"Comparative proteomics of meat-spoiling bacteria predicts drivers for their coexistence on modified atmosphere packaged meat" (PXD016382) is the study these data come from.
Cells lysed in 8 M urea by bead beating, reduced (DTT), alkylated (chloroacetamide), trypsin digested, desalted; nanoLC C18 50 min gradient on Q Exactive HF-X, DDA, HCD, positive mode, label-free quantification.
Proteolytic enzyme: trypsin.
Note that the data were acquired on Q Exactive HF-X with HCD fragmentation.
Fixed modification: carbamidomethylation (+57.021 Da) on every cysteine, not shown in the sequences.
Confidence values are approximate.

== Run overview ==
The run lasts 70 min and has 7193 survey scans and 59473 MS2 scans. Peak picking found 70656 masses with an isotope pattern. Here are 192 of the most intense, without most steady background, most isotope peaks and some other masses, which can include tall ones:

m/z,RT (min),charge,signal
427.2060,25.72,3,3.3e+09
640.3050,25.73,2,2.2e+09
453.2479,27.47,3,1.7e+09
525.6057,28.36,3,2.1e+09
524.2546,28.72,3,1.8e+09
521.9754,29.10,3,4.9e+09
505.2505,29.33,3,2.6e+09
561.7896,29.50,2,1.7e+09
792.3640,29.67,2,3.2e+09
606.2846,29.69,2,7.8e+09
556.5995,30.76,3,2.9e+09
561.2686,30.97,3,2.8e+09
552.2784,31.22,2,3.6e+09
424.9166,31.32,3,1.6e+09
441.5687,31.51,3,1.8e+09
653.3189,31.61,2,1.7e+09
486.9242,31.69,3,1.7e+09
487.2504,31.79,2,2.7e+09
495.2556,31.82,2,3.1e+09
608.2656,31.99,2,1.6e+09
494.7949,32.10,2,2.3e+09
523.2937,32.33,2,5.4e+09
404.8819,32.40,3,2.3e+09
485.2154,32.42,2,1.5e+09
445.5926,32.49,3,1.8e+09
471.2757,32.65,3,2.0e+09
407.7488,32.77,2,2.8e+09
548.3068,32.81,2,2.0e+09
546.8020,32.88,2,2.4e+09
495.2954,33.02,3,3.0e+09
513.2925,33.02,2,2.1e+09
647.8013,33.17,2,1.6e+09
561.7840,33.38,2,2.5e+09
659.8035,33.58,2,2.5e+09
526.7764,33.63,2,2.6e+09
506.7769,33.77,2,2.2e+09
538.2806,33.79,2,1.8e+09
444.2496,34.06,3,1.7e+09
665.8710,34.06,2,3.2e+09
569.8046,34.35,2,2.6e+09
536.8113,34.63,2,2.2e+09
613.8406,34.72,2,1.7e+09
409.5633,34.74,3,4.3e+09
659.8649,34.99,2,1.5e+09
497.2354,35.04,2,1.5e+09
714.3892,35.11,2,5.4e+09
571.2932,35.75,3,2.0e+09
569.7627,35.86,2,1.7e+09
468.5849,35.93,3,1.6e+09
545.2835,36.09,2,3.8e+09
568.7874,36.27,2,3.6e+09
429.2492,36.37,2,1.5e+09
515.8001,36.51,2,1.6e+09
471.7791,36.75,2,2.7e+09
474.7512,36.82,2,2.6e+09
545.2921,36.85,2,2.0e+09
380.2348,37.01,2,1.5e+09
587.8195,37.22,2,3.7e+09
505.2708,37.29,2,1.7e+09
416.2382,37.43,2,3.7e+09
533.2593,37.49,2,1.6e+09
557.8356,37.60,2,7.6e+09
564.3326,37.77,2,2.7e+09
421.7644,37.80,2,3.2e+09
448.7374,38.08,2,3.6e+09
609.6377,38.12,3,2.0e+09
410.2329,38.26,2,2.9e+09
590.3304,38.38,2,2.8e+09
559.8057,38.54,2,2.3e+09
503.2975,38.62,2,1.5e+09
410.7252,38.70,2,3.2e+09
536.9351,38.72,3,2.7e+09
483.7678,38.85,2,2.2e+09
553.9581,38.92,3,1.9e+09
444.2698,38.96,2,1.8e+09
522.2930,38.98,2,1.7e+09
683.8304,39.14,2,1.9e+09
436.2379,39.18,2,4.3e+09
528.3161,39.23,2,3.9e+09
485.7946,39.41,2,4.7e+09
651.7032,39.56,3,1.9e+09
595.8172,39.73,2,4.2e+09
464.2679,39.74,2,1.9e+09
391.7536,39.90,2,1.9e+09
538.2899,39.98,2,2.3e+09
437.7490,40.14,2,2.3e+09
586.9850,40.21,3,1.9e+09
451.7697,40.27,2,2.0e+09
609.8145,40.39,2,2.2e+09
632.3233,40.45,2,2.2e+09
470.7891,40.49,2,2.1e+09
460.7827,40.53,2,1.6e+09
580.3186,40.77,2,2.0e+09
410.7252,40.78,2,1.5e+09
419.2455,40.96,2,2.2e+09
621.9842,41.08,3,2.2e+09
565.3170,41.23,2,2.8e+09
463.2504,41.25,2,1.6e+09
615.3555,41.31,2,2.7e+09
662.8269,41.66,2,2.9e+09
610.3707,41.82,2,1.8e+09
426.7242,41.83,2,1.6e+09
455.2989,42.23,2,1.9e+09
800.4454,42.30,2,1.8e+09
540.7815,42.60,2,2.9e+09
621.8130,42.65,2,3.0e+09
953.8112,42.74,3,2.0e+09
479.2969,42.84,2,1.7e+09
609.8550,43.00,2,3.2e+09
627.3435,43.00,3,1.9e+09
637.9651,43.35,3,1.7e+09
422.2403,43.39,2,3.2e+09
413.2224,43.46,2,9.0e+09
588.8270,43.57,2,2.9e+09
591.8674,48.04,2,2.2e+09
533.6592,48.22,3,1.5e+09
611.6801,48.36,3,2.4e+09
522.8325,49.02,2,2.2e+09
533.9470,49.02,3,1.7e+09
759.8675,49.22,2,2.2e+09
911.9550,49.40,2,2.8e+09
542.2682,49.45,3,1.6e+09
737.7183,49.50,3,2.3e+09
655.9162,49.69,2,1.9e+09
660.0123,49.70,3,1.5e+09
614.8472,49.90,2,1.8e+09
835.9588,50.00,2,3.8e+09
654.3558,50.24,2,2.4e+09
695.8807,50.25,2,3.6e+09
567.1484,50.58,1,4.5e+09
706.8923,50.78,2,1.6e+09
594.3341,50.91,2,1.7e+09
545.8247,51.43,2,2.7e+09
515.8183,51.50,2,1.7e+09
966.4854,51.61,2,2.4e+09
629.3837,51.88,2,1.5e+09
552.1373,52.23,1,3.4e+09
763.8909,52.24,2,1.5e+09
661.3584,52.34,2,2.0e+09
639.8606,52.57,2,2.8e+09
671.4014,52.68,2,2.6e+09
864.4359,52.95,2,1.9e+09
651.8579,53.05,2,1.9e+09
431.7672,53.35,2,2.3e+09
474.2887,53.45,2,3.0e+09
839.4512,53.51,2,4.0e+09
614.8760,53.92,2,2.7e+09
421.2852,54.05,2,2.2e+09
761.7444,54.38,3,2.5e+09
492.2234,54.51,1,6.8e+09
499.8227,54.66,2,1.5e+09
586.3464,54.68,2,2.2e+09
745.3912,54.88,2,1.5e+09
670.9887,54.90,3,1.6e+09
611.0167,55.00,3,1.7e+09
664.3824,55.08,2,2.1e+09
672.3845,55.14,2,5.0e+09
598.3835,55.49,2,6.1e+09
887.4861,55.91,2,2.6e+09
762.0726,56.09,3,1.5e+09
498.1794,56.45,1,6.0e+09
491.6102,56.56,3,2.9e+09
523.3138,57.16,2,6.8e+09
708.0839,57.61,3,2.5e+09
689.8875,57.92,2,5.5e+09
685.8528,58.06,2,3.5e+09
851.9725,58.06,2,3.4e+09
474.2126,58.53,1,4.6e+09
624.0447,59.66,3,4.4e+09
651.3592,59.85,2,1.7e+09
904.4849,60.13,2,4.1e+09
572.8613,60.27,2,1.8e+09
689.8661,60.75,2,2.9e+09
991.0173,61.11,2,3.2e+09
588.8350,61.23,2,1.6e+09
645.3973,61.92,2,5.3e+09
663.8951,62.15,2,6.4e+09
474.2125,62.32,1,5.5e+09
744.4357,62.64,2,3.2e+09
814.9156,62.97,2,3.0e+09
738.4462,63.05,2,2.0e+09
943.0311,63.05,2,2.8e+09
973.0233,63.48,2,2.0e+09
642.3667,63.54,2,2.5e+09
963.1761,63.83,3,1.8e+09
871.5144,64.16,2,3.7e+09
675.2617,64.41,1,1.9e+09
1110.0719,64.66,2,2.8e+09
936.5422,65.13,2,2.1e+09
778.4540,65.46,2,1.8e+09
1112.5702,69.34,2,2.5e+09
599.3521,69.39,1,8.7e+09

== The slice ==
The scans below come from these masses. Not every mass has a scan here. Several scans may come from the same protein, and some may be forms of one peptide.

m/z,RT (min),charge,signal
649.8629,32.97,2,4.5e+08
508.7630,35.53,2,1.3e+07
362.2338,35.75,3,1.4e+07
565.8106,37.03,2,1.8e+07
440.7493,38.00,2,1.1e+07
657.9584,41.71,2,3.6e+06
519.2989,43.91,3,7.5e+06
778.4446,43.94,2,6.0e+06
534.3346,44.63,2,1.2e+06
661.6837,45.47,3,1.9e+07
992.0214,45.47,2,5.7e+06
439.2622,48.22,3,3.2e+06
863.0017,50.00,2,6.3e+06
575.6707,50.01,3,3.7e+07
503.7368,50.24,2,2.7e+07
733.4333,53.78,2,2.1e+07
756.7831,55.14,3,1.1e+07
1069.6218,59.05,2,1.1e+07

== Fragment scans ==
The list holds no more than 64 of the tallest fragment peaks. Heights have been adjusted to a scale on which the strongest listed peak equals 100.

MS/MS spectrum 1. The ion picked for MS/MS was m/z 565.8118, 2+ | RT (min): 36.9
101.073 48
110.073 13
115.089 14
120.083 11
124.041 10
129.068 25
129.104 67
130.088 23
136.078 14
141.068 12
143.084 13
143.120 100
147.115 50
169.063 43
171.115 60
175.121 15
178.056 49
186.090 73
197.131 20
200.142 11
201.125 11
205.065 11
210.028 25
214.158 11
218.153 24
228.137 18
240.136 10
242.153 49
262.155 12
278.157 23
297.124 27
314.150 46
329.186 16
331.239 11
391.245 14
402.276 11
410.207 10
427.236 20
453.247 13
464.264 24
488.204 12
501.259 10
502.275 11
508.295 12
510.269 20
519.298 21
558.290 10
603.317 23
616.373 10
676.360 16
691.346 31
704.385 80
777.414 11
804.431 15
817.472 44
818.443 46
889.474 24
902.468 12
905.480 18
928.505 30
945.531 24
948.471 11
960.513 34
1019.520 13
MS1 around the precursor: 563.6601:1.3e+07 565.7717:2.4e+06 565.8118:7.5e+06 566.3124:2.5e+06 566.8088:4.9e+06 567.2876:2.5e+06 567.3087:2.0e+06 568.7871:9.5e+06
Fragment annotation:
704.385,y6
186.090,b2
129.104,y1-H2O
147.115,y1
101.073,imm. Q
314.150,b3
817.472,y7
169.063,b2-NH3
928.505,y8-NH3
297.124,b3-NH3
945.531,y8
278.157,y2
130.088,y1-NH3
519.298,y4
427.236,b4
391.245,y3
502.275,y4-NH3
501.259,internal-QQLM
410.207,b4-NH3
Call: GQQLGQQLMK [99%]

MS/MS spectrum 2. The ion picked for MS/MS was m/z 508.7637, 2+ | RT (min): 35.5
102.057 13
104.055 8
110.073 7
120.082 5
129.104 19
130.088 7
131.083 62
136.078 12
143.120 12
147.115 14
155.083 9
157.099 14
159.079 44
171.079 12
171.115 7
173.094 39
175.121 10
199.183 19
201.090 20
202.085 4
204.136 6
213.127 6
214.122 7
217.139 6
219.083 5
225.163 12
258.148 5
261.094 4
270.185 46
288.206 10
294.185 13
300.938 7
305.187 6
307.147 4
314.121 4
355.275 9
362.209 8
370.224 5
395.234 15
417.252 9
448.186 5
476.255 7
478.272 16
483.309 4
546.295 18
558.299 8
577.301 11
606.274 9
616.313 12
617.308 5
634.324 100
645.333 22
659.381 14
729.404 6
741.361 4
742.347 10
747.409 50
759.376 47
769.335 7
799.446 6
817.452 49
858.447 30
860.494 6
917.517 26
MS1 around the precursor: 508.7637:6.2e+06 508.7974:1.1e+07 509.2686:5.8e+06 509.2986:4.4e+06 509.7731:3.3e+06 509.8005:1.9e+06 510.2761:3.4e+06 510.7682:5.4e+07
Fragment annotation:
131.083,a2
759.376,y6
159.079,b2
858.447,y7
645.333,y5
129.104,y1-H2O
395.234,y3
147.115,y1
294.185,y2
136.078,imm. Y
742.347,y6-NH3
558.299,y4
130.088,y1-NH3
120.082,imm. F
258.148,b3
741.361,y6-H2O
Call: SAVNSYTFK [99%]
Further peaks fit a co-eluting peptide: VGLIGTNGTGK (2+, m/z 508.80): b2 157.099, y2 204.136, b3 270.185, y3 305.187, y4 362.209, y5 476.255, y6 577.301, y7 634.324, y8 747.409, y9 860.494, y10 917.517

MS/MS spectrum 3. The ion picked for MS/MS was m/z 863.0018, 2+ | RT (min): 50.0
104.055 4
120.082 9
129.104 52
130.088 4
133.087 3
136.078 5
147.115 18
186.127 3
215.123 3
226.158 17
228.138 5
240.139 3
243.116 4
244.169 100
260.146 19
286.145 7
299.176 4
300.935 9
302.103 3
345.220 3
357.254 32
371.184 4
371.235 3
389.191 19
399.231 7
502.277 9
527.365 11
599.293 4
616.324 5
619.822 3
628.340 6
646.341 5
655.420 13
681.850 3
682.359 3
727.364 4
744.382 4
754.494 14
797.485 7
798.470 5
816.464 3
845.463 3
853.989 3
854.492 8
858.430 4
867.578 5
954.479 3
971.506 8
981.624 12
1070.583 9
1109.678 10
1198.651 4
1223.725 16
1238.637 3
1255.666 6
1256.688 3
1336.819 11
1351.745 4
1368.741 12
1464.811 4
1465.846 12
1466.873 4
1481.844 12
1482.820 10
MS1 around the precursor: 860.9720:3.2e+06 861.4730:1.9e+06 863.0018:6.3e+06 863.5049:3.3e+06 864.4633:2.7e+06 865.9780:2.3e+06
Fragment annotation:
244.169,y2
129.104,y1-H2O
357.254,y3
260.146,b2
389.191,b3
147.115,y1
226.158,y2-H2O
1223.725,y11
754.494,y7
655.420,y6
1481.844,b13
1465.846,y13
1368.741,b12
981.624,y9
527.365,y5
1336.819,y12
1109.678,y10
502.277,b4
1070.583,b9
854.492,precursor-NH3^2
971.506,b8
797.485,y14^2
628.340,b11^2
1255.666,b11
228.138,internal-LN
867.578,y8
616.324,b5
130.088,y1-NH3
1198.651,b10
727.364,b6-NH3
243.116,b2-NH3
1464.811,b13-NH3
858.430,b7
599.293,b5-NH3
371.184,b3-H2O
104.055,imm. M
744.382,b6
299.176,internal-QGI
1351.745,b12-NH3
619.822,b11-NH3^2
853.989,precursor-H2O^2
954.479,b8-NH3
371.235,internal-KEL
1238.637,b11-NH3
Call: MKELNQNIVQGILPK [99%]

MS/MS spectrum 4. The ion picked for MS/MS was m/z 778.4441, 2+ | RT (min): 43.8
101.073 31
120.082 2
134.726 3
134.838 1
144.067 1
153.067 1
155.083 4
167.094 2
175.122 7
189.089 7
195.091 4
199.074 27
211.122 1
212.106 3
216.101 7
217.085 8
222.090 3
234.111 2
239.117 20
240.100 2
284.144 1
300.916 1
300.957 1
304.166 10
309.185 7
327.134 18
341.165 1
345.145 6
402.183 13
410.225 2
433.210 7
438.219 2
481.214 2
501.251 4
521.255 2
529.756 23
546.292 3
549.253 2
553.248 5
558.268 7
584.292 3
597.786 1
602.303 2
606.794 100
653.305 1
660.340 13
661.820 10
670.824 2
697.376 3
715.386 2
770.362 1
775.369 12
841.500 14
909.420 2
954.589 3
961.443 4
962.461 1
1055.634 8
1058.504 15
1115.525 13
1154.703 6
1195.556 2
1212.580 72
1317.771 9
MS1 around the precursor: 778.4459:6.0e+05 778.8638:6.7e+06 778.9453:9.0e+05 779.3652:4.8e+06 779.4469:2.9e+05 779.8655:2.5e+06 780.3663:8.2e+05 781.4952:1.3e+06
Fragment annotation:
101.073,imm. Q
239.117,b2
841.500,y7
402.183,b3
1317.771,y11
1055.634,y9
175.122,y1
1154.703,y10
501.251,b4
954.589,y8
697.376,b6-H2O
584.292,b5-H2O
715.386,b6
602.303,b5
211.122,a2
Call: THYVTLPSQIIQR [99%]
Further peaks fit a co-eluting peptide: DTQPGPWDNIEER (2+, m/z 778.86): b2 217.085, y2 304.166, b3 345.145, y3 433.210, y4 546.292, y5 660.340, y6 775.369, y8 1058.504, y9 1115.525, y10 1212.580

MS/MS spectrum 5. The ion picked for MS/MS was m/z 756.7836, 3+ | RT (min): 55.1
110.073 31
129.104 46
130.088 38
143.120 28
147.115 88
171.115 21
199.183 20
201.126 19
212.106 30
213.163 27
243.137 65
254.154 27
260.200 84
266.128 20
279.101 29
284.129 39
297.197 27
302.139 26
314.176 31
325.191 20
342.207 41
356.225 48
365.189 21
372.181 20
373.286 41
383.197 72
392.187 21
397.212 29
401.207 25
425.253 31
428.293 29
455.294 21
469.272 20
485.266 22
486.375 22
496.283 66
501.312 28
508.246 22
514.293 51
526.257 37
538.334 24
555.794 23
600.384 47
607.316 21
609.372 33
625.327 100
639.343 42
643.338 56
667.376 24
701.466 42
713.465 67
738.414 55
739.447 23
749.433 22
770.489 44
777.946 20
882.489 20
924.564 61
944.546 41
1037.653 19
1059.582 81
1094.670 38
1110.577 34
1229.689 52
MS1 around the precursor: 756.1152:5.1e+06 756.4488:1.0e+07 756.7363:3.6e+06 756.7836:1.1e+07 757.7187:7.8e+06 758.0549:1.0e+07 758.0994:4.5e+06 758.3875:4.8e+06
Fragment annotation:
147.115,y1
260.200,y2
1059.582,y9
713.465,b7
924.564,b10
1229.689,y11
600.384,b6
129.104,y1-H2O
770.489,b8
701.466,y6
944.546,y8
373.286,y3
130.088,y1-NH3
1094.670,b12
212.106,internal-GPG
501.312,b5
486.375,y4
325.191,internal-IGPG
1037.653,b11
Call: KATTVVIGPGLGLDDQSQLILK selected as M+2 [99%]

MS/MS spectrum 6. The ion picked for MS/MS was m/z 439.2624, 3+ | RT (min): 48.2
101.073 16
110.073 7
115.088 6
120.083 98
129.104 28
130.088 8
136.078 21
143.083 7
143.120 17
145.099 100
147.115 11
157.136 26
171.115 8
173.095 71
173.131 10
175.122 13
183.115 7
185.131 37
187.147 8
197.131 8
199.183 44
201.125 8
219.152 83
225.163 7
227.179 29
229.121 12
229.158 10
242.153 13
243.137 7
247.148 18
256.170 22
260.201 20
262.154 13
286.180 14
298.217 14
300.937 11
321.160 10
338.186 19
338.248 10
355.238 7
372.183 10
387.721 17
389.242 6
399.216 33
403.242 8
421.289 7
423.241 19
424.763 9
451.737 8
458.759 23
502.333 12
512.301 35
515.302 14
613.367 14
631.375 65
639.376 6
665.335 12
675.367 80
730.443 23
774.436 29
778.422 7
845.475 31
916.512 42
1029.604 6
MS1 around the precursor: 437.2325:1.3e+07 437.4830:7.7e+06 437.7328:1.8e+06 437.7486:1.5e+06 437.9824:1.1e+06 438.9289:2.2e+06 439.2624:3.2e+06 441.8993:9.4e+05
Fragment annotation:
145.099,a2
675.367,y5
173.095,b2
199.183,internal-IL-CO
916.512,y8
185.131,internal-AI
512.301,y4
399.216,y3
845.475,y7
774.436,y6
227.179,internal-IL
157.136,internal-AI-CO
458.759,y8^2
256.170,internal-LAA
136.078,imm. Y
338.186,y5^2
423.241,y7^2
143.120,internal-AV-CO
387.721,y6^2
298.217,internal-AIL
515.302,y9^2
286.180,b3
242.153,internal-AAV
175.122,y1
262.154,y2
171.115,internal-AV
143.083,internal-AA
355.238,internal-LAAV
110.073,imm. H
115.088,internal-AA-CO
1029.604,y9
Call: TAILAAVYLHSR selected as M+1 [99%]

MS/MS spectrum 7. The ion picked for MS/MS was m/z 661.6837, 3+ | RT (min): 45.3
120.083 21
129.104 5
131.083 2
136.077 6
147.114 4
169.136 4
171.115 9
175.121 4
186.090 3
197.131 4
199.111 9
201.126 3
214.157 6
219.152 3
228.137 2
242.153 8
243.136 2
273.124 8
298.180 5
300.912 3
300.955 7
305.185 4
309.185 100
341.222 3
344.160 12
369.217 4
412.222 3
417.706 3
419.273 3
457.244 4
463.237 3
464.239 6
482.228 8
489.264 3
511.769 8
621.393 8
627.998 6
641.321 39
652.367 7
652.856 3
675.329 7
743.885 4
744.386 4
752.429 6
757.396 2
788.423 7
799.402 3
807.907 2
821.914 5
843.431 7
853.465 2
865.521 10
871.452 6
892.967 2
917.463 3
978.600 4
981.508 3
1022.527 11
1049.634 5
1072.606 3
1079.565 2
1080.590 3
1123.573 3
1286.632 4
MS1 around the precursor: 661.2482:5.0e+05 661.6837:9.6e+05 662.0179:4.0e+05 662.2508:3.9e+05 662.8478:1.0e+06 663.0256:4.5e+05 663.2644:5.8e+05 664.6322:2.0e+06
Fragment annotation:
1022.527,y8
171.115,a2
199.111,b2
511.769,y8^2
843.431,y14^2
675.329,y5
788.423,y6
627.998,y16^3
136.077,imm. Y
298.180,b3
1286.632,y10
744.386,y12^2 M+1
175.121,y1
369.217,b4
743.885,y12^2
1123.573,y9
463.237,y7^2
341.222,a4
489.264,y3
799.402,y13-NH3^2
892.967,y15^2
807.907,y13^2
Call: TPVAQTVYTPHLGEWQR [99%]

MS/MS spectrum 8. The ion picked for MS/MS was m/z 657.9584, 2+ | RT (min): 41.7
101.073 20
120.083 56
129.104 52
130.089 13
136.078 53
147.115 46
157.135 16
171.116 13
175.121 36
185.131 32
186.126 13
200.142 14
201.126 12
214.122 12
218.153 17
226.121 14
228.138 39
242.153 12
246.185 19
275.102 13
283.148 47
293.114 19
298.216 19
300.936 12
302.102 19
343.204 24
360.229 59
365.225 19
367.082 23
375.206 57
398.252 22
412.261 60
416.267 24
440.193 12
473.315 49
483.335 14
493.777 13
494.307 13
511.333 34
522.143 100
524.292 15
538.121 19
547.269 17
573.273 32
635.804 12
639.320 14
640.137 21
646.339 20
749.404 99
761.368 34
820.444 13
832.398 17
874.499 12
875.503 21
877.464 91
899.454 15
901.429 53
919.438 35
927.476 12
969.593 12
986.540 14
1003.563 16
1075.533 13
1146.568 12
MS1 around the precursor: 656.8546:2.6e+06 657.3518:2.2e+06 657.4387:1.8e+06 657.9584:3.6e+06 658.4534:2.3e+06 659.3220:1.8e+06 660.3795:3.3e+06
Fragment annotation: nothing assigned
Call: none found

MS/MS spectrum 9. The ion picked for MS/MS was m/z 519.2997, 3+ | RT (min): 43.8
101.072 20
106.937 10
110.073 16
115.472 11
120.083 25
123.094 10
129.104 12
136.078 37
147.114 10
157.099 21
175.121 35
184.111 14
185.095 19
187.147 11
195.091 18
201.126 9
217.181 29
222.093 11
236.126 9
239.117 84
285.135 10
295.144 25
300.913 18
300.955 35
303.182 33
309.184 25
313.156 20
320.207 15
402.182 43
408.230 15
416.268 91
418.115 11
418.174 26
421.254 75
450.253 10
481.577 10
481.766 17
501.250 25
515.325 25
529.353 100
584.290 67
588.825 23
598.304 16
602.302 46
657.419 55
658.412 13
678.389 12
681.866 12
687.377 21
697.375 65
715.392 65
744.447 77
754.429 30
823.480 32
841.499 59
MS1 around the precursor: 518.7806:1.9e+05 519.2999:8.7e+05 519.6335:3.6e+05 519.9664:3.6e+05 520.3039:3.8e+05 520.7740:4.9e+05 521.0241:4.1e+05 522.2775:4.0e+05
Same neutral mass as scan 4, in a different charge state and at about the same time. The peaks in common include that scan's b2, b3, b4, b5, b6, y1 and y7.
Fragment annotation:
529.353,y4
416.268,y3
239.117,b2
744.447,y6
421.254,y7^2
584.290,b5-H2O
715.392,b6
697.375,b6-H2O
841.499,y7
657.419,y5
602.302,b5
402.182,b3
136.078,imm. Y
175.121,y1
303.182,y2
501.250,b4
295.144,internal-PSQ-H2O
157.099,internal-PS-CO
313.156,internal-PSQ
101.072,imm. Q
185.095,internal-PS
110.073,imm. H
201.126,internal-VT
Call: THYVTLPSQIIQR [99%]

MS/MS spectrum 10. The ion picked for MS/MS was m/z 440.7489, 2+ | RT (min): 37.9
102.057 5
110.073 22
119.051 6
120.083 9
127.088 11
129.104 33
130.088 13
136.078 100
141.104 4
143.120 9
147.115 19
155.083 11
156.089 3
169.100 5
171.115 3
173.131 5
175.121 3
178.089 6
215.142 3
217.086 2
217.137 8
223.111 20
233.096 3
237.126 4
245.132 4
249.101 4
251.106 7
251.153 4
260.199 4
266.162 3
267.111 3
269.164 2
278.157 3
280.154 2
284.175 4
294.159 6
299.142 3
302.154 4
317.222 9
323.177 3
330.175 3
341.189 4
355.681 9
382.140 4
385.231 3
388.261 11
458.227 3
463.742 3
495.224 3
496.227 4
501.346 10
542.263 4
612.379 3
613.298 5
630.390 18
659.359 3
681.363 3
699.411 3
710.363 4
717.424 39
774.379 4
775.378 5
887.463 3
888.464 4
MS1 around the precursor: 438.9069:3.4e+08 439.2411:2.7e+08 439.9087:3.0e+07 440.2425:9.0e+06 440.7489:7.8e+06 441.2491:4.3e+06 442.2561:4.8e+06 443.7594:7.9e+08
Fragment annotation:
136.078,imm. Y
717.424,y7
129.104,y1-H2O
223.111,a2
147.115,y1
630.390,y6
130.088,y1-NH3
388.261,y4
501.346,y5
143.120,internal-GL-CO
317.222,y3
251.106,b2
102.057,imm. E
260.199,y2
233.096,b2-H2O
612.379,y6-H2O
699.411,y7-H2O
171.115,internal-GL
217.086,internal-SE
Call: YSELAGLK [99%]

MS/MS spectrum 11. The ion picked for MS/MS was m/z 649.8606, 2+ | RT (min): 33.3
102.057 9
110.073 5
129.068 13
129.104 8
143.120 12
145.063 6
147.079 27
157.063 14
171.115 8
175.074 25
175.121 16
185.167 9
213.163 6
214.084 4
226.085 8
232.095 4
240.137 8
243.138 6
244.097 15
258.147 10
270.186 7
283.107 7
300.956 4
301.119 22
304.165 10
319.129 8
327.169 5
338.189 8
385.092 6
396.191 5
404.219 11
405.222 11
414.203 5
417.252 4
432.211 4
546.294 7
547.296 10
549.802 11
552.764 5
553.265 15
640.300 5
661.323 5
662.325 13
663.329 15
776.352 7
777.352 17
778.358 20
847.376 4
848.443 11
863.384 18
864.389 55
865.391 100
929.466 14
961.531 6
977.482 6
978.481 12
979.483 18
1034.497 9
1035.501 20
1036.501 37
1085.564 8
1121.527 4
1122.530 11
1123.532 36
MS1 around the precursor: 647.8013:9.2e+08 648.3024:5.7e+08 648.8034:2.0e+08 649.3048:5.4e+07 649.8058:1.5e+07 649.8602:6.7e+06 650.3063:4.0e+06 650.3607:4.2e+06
Fragment annotation:
549.802,y9^2
848.443,y7
1034.497,b9-NH3
102.057,imm. E
129.104,y1-H2O
338.189,b3
961.531,y8
110.073,imm. H
Call: LSHLTIEEQTK [90%]

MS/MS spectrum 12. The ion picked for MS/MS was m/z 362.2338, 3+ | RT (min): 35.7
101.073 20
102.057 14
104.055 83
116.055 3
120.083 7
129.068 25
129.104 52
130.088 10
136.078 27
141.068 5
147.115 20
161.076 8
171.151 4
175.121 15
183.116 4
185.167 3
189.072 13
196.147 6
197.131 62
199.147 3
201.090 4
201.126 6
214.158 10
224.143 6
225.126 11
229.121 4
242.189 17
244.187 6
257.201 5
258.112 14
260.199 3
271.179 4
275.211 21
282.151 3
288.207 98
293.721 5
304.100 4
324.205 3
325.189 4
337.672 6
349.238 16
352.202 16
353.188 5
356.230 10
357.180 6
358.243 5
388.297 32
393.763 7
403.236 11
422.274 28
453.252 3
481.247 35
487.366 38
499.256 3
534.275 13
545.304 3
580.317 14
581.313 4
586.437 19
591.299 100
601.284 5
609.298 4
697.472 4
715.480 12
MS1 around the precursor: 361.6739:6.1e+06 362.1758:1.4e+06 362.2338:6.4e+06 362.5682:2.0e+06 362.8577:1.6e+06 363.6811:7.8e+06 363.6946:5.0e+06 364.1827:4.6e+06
Fragment annotation:
129.104,y1-H2O
487.366,y4
481.247,b5-H2O
388.297,y3
422.274,y8^2
275.211,y2
147.115,y1
101.073,a1
586.437,y5
352.202,b4-H2O
349.238,y6-H2O^2
102.057,imm. E
580.317,b6-H2O
258.112,internal-GAE
715.480,y6
225.126,b2-NH3
130.088,y1-NH3
356.230,precursor-H2O^3
214.158,a2
393.763,y7^2
357.180,internal-GAEV
244.187,y4^2
224.143,b2-H2O
358.243,y6^2
353.188,b4-NH3
257.201,y2-H2O
293.721,y5^2
697.472,y6-H2O
271.179,a3
282.151,b3-NH3
499.256,b5
Call: QLGAEVVLKK [99%]

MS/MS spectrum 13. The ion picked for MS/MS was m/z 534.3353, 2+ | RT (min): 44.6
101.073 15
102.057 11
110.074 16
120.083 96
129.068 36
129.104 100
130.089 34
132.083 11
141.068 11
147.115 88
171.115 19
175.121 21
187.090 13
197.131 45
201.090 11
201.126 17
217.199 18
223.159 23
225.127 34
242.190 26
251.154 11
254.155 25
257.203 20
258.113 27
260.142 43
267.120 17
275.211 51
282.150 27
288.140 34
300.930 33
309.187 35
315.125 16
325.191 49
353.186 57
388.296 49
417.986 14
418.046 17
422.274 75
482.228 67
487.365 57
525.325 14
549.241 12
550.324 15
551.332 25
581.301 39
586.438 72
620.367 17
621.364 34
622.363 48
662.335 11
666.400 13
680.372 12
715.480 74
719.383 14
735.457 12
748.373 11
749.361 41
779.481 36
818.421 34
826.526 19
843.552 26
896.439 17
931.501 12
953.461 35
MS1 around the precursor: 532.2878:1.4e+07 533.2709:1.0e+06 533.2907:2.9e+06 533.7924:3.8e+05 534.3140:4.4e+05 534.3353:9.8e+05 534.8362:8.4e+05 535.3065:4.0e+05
Against scan 12, this peptide measures about 17.02 Da lighter. Recurring here: scan 12's y1, y2, y3, y4, y5, y6 and y8^2. Shifted by that mass: that scan's b5 to 482.228.
Fragment annotation:
129.104,y1-H2O
147.115,y1
422.274,y8^2
715.480,y6
586.438,y5
482.228,b5
353.186,b4
487.365,y4
275.211,y2
325.191,a4
388.296,y3
197.131,a2
581.301,b6
129.068,internal-GA
130.089,y1-NH3
225.127,b2
282.150,b3
258.113,internal-GAE
242.190,internal-LK
254.155,a3
257.203,y2-H2O
171.115,internal-LG
101.073,imm. Q
525.325,precursor-H2O^2
680.372,b7
201.090,internal-AE
102.057,imm. E
Call: (pyro)-QLGAEVVLKK [99%]

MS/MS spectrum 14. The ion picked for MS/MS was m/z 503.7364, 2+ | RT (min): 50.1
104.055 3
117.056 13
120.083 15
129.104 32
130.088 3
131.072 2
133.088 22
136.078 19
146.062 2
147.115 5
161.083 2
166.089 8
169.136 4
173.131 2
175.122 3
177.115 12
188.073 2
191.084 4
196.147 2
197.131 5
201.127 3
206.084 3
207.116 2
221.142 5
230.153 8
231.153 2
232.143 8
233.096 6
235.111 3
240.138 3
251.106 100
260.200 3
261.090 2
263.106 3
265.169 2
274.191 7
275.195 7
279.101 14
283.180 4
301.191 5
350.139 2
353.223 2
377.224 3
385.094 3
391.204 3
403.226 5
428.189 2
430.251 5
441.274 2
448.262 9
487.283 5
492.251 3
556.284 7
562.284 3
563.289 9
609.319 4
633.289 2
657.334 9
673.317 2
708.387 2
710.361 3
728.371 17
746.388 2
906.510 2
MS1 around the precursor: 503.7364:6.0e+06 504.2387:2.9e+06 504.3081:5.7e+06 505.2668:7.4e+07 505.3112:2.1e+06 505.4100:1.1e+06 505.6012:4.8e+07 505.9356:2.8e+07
Fragment annotation:
251.106,a2
136.078,imm. Y
728.371,y6
120.083,imm. F
279.101,b2
657.334,y5
448.262,internal-ATKF
230.153,internal-TK
166.089,y1
556.284,y4
301.191,internal-ATK
283.180,internal-ATK-H2O
263.106,y2-H2O
710.361,y6-H2O
235.111,internal-YA
492.251,internal-TKFD
391.204,internal-KFD
377.224,internal-TKF
207.116,internal-YA-CO
261.090,b2-H2O
350.139,b3
428.189,y3
Call: DYATKFDF [99%]

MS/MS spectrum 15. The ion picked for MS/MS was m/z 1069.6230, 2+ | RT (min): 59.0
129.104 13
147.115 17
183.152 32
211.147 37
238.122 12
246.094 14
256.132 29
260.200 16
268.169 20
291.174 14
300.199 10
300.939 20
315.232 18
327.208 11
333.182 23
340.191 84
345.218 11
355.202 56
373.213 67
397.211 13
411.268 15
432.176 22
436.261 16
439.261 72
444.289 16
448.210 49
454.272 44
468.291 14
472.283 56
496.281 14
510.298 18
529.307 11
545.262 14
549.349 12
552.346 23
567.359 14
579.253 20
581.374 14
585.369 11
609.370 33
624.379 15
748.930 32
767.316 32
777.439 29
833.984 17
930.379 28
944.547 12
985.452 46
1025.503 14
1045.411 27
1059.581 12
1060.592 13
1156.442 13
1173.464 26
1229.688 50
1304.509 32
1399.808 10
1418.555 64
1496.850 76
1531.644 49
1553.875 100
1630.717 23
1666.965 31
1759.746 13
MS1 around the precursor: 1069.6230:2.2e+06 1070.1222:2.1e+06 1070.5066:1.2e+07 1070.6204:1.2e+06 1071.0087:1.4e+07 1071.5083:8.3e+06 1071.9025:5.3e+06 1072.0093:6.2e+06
Fragment annotation:
1553.875,y15
1496.850,y14
373.213,b4
472.283,b5
355.202,b4-H2O
1229.688,y11
454.272,b5-H2O
748.930,y14^2
1666.965,y16
777.439,y15^2
256.132,b3-H2O
147.115,y1
833.984,y16^2
260.200,y2
444.289,a5
624.379,b7-H2O
567.359,b6-H2O
129.104,y1-H2O
1060.592,y9 M+1
1059.581,y9
944.547,y8
345.218,a4
585.369,b6
1399.808,y13
Call: ATTVVIGPGLGLDDQSQLILK [90%]
Further peaks fit a co-eluting peptide: GIPLEVINMQDYGMMNGEK (2+, m/z 1070.02): b3 268.169, y3 333.182, b5 510.298, b6 609.370

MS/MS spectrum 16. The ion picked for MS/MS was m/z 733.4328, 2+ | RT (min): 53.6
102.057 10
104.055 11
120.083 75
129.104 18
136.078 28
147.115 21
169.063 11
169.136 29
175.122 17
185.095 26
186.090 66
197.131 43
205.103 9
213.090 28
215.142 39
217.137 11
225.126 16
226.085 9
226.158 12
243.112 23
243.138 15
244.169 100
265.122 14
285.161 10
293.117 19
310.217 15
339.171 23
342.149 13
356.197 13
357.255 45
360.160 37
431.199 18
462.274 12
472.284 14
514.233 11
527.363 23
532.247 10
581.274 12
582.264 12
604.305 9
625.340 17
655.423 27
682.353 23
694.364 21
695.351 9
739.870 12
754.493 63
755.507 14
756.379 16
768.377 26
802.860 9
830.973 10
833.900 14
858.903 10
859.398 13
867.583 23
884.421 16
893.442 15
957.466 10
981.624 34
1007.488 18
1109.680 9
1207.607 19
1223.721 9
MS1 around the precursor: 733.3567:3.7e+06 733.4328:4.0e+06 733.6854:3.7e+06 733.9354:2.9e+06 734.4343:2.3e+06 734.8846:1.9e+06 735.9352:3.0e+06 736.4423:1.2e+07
Relative to scan 3, the neutral mass is about 259.14 Da lighter. Shared peaks include scan 3's y3, y5, y6, y7, y8, y9, y10 and y11. Moved by the same mass: scan 3's b4 to 243.138 (b2 here).
Fragment annotation:
244.169,y2
754.493,y7
357.255,y3
215.142,a2
981.624,y9
655.423,y6
527.363,y5
339.171,b3-H2O
867.583,y8
147.115,y1
694.364,b6-H2O
129.104,y1-H2O
225.126,b2-H2O
243.138,b2
356.197,internal-LNQ
581.274,b5-H2O
582.264,b5-NH3
226.158,y2-H2O
102.057,a1
285.161,internal-VQG
1109.680,y10
695.351,b6-NH3
1223.721,y11
Call: ELNQNIVQGILPK [99%]

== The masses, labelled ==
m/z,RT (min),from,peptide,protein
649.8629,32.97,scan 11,LSHLTIEEQTK,nnrD
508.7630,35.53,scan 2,SAVNSYTFK,DUF1189 domain-containing protein (A0A7Z8CWY2)
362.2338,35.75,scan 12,QLGAEVVLKK,nnrD
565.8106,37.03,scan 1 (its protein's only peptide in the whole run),GQQLGQQLMK,GNAT family N-acetyltransferase (A0A5F0MEF1) (rests on one peptide)
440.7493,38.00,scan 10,YSELAGLK,a variant or close relative of DUF1189 domain-containing protein (A0A7Z8CWY2)
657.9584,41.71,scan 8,not assigned,-
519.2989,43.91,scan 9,THYVTLPSQIIQR,nnrD
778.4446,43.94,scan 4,THYVTLPSQIIQR,nnrD
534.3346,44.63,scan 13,(pyro)-QLGAEVVLKK,nnrD
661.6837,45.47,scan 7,TPVAQTVYTPHLGEWQR,nnrD
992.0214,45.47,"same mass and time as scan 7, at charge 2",TPVAQTVYTPHLGEWQR,nnrD
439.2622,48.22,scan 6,TAILAAVYLHSR selected as M+1,nnrD
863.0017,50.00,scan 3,MKELNQNIVQGILPK,nnrD
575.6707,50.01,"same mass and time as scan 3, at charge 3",MKELNQNIVQGILPK,nnrD
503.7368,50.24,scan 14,DYATKFDF,nnrD
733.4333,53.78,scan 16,ELNQNIVQGILPK,nnrD
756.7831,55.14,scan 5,KATTVVIGPGLGLDDQSQLILK selected as M+2,nnrD
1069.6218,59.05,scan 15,ATTVVIGPGLGLDDQSQLILK,nnrD

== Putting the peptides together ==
- Scans 2 and 10: 2 peptides of DUF1189 domain-containing protein (CKN69_12320, A0A7Z8CWY2) or of its close relatives.
- Scans 3, 4, 5, 6, 7, 9, 11, 12, 13, 14, 15 and 16: 10 peptides of ADP-dependent (S)-NAD(P)H-hydrate dehydratase (nnrD, A0AAW8RDM8). These scans cover residues 1-15, 92-113, 142-169, 178-187, 233-244, 252-264 and 271-278 of its 278 residues.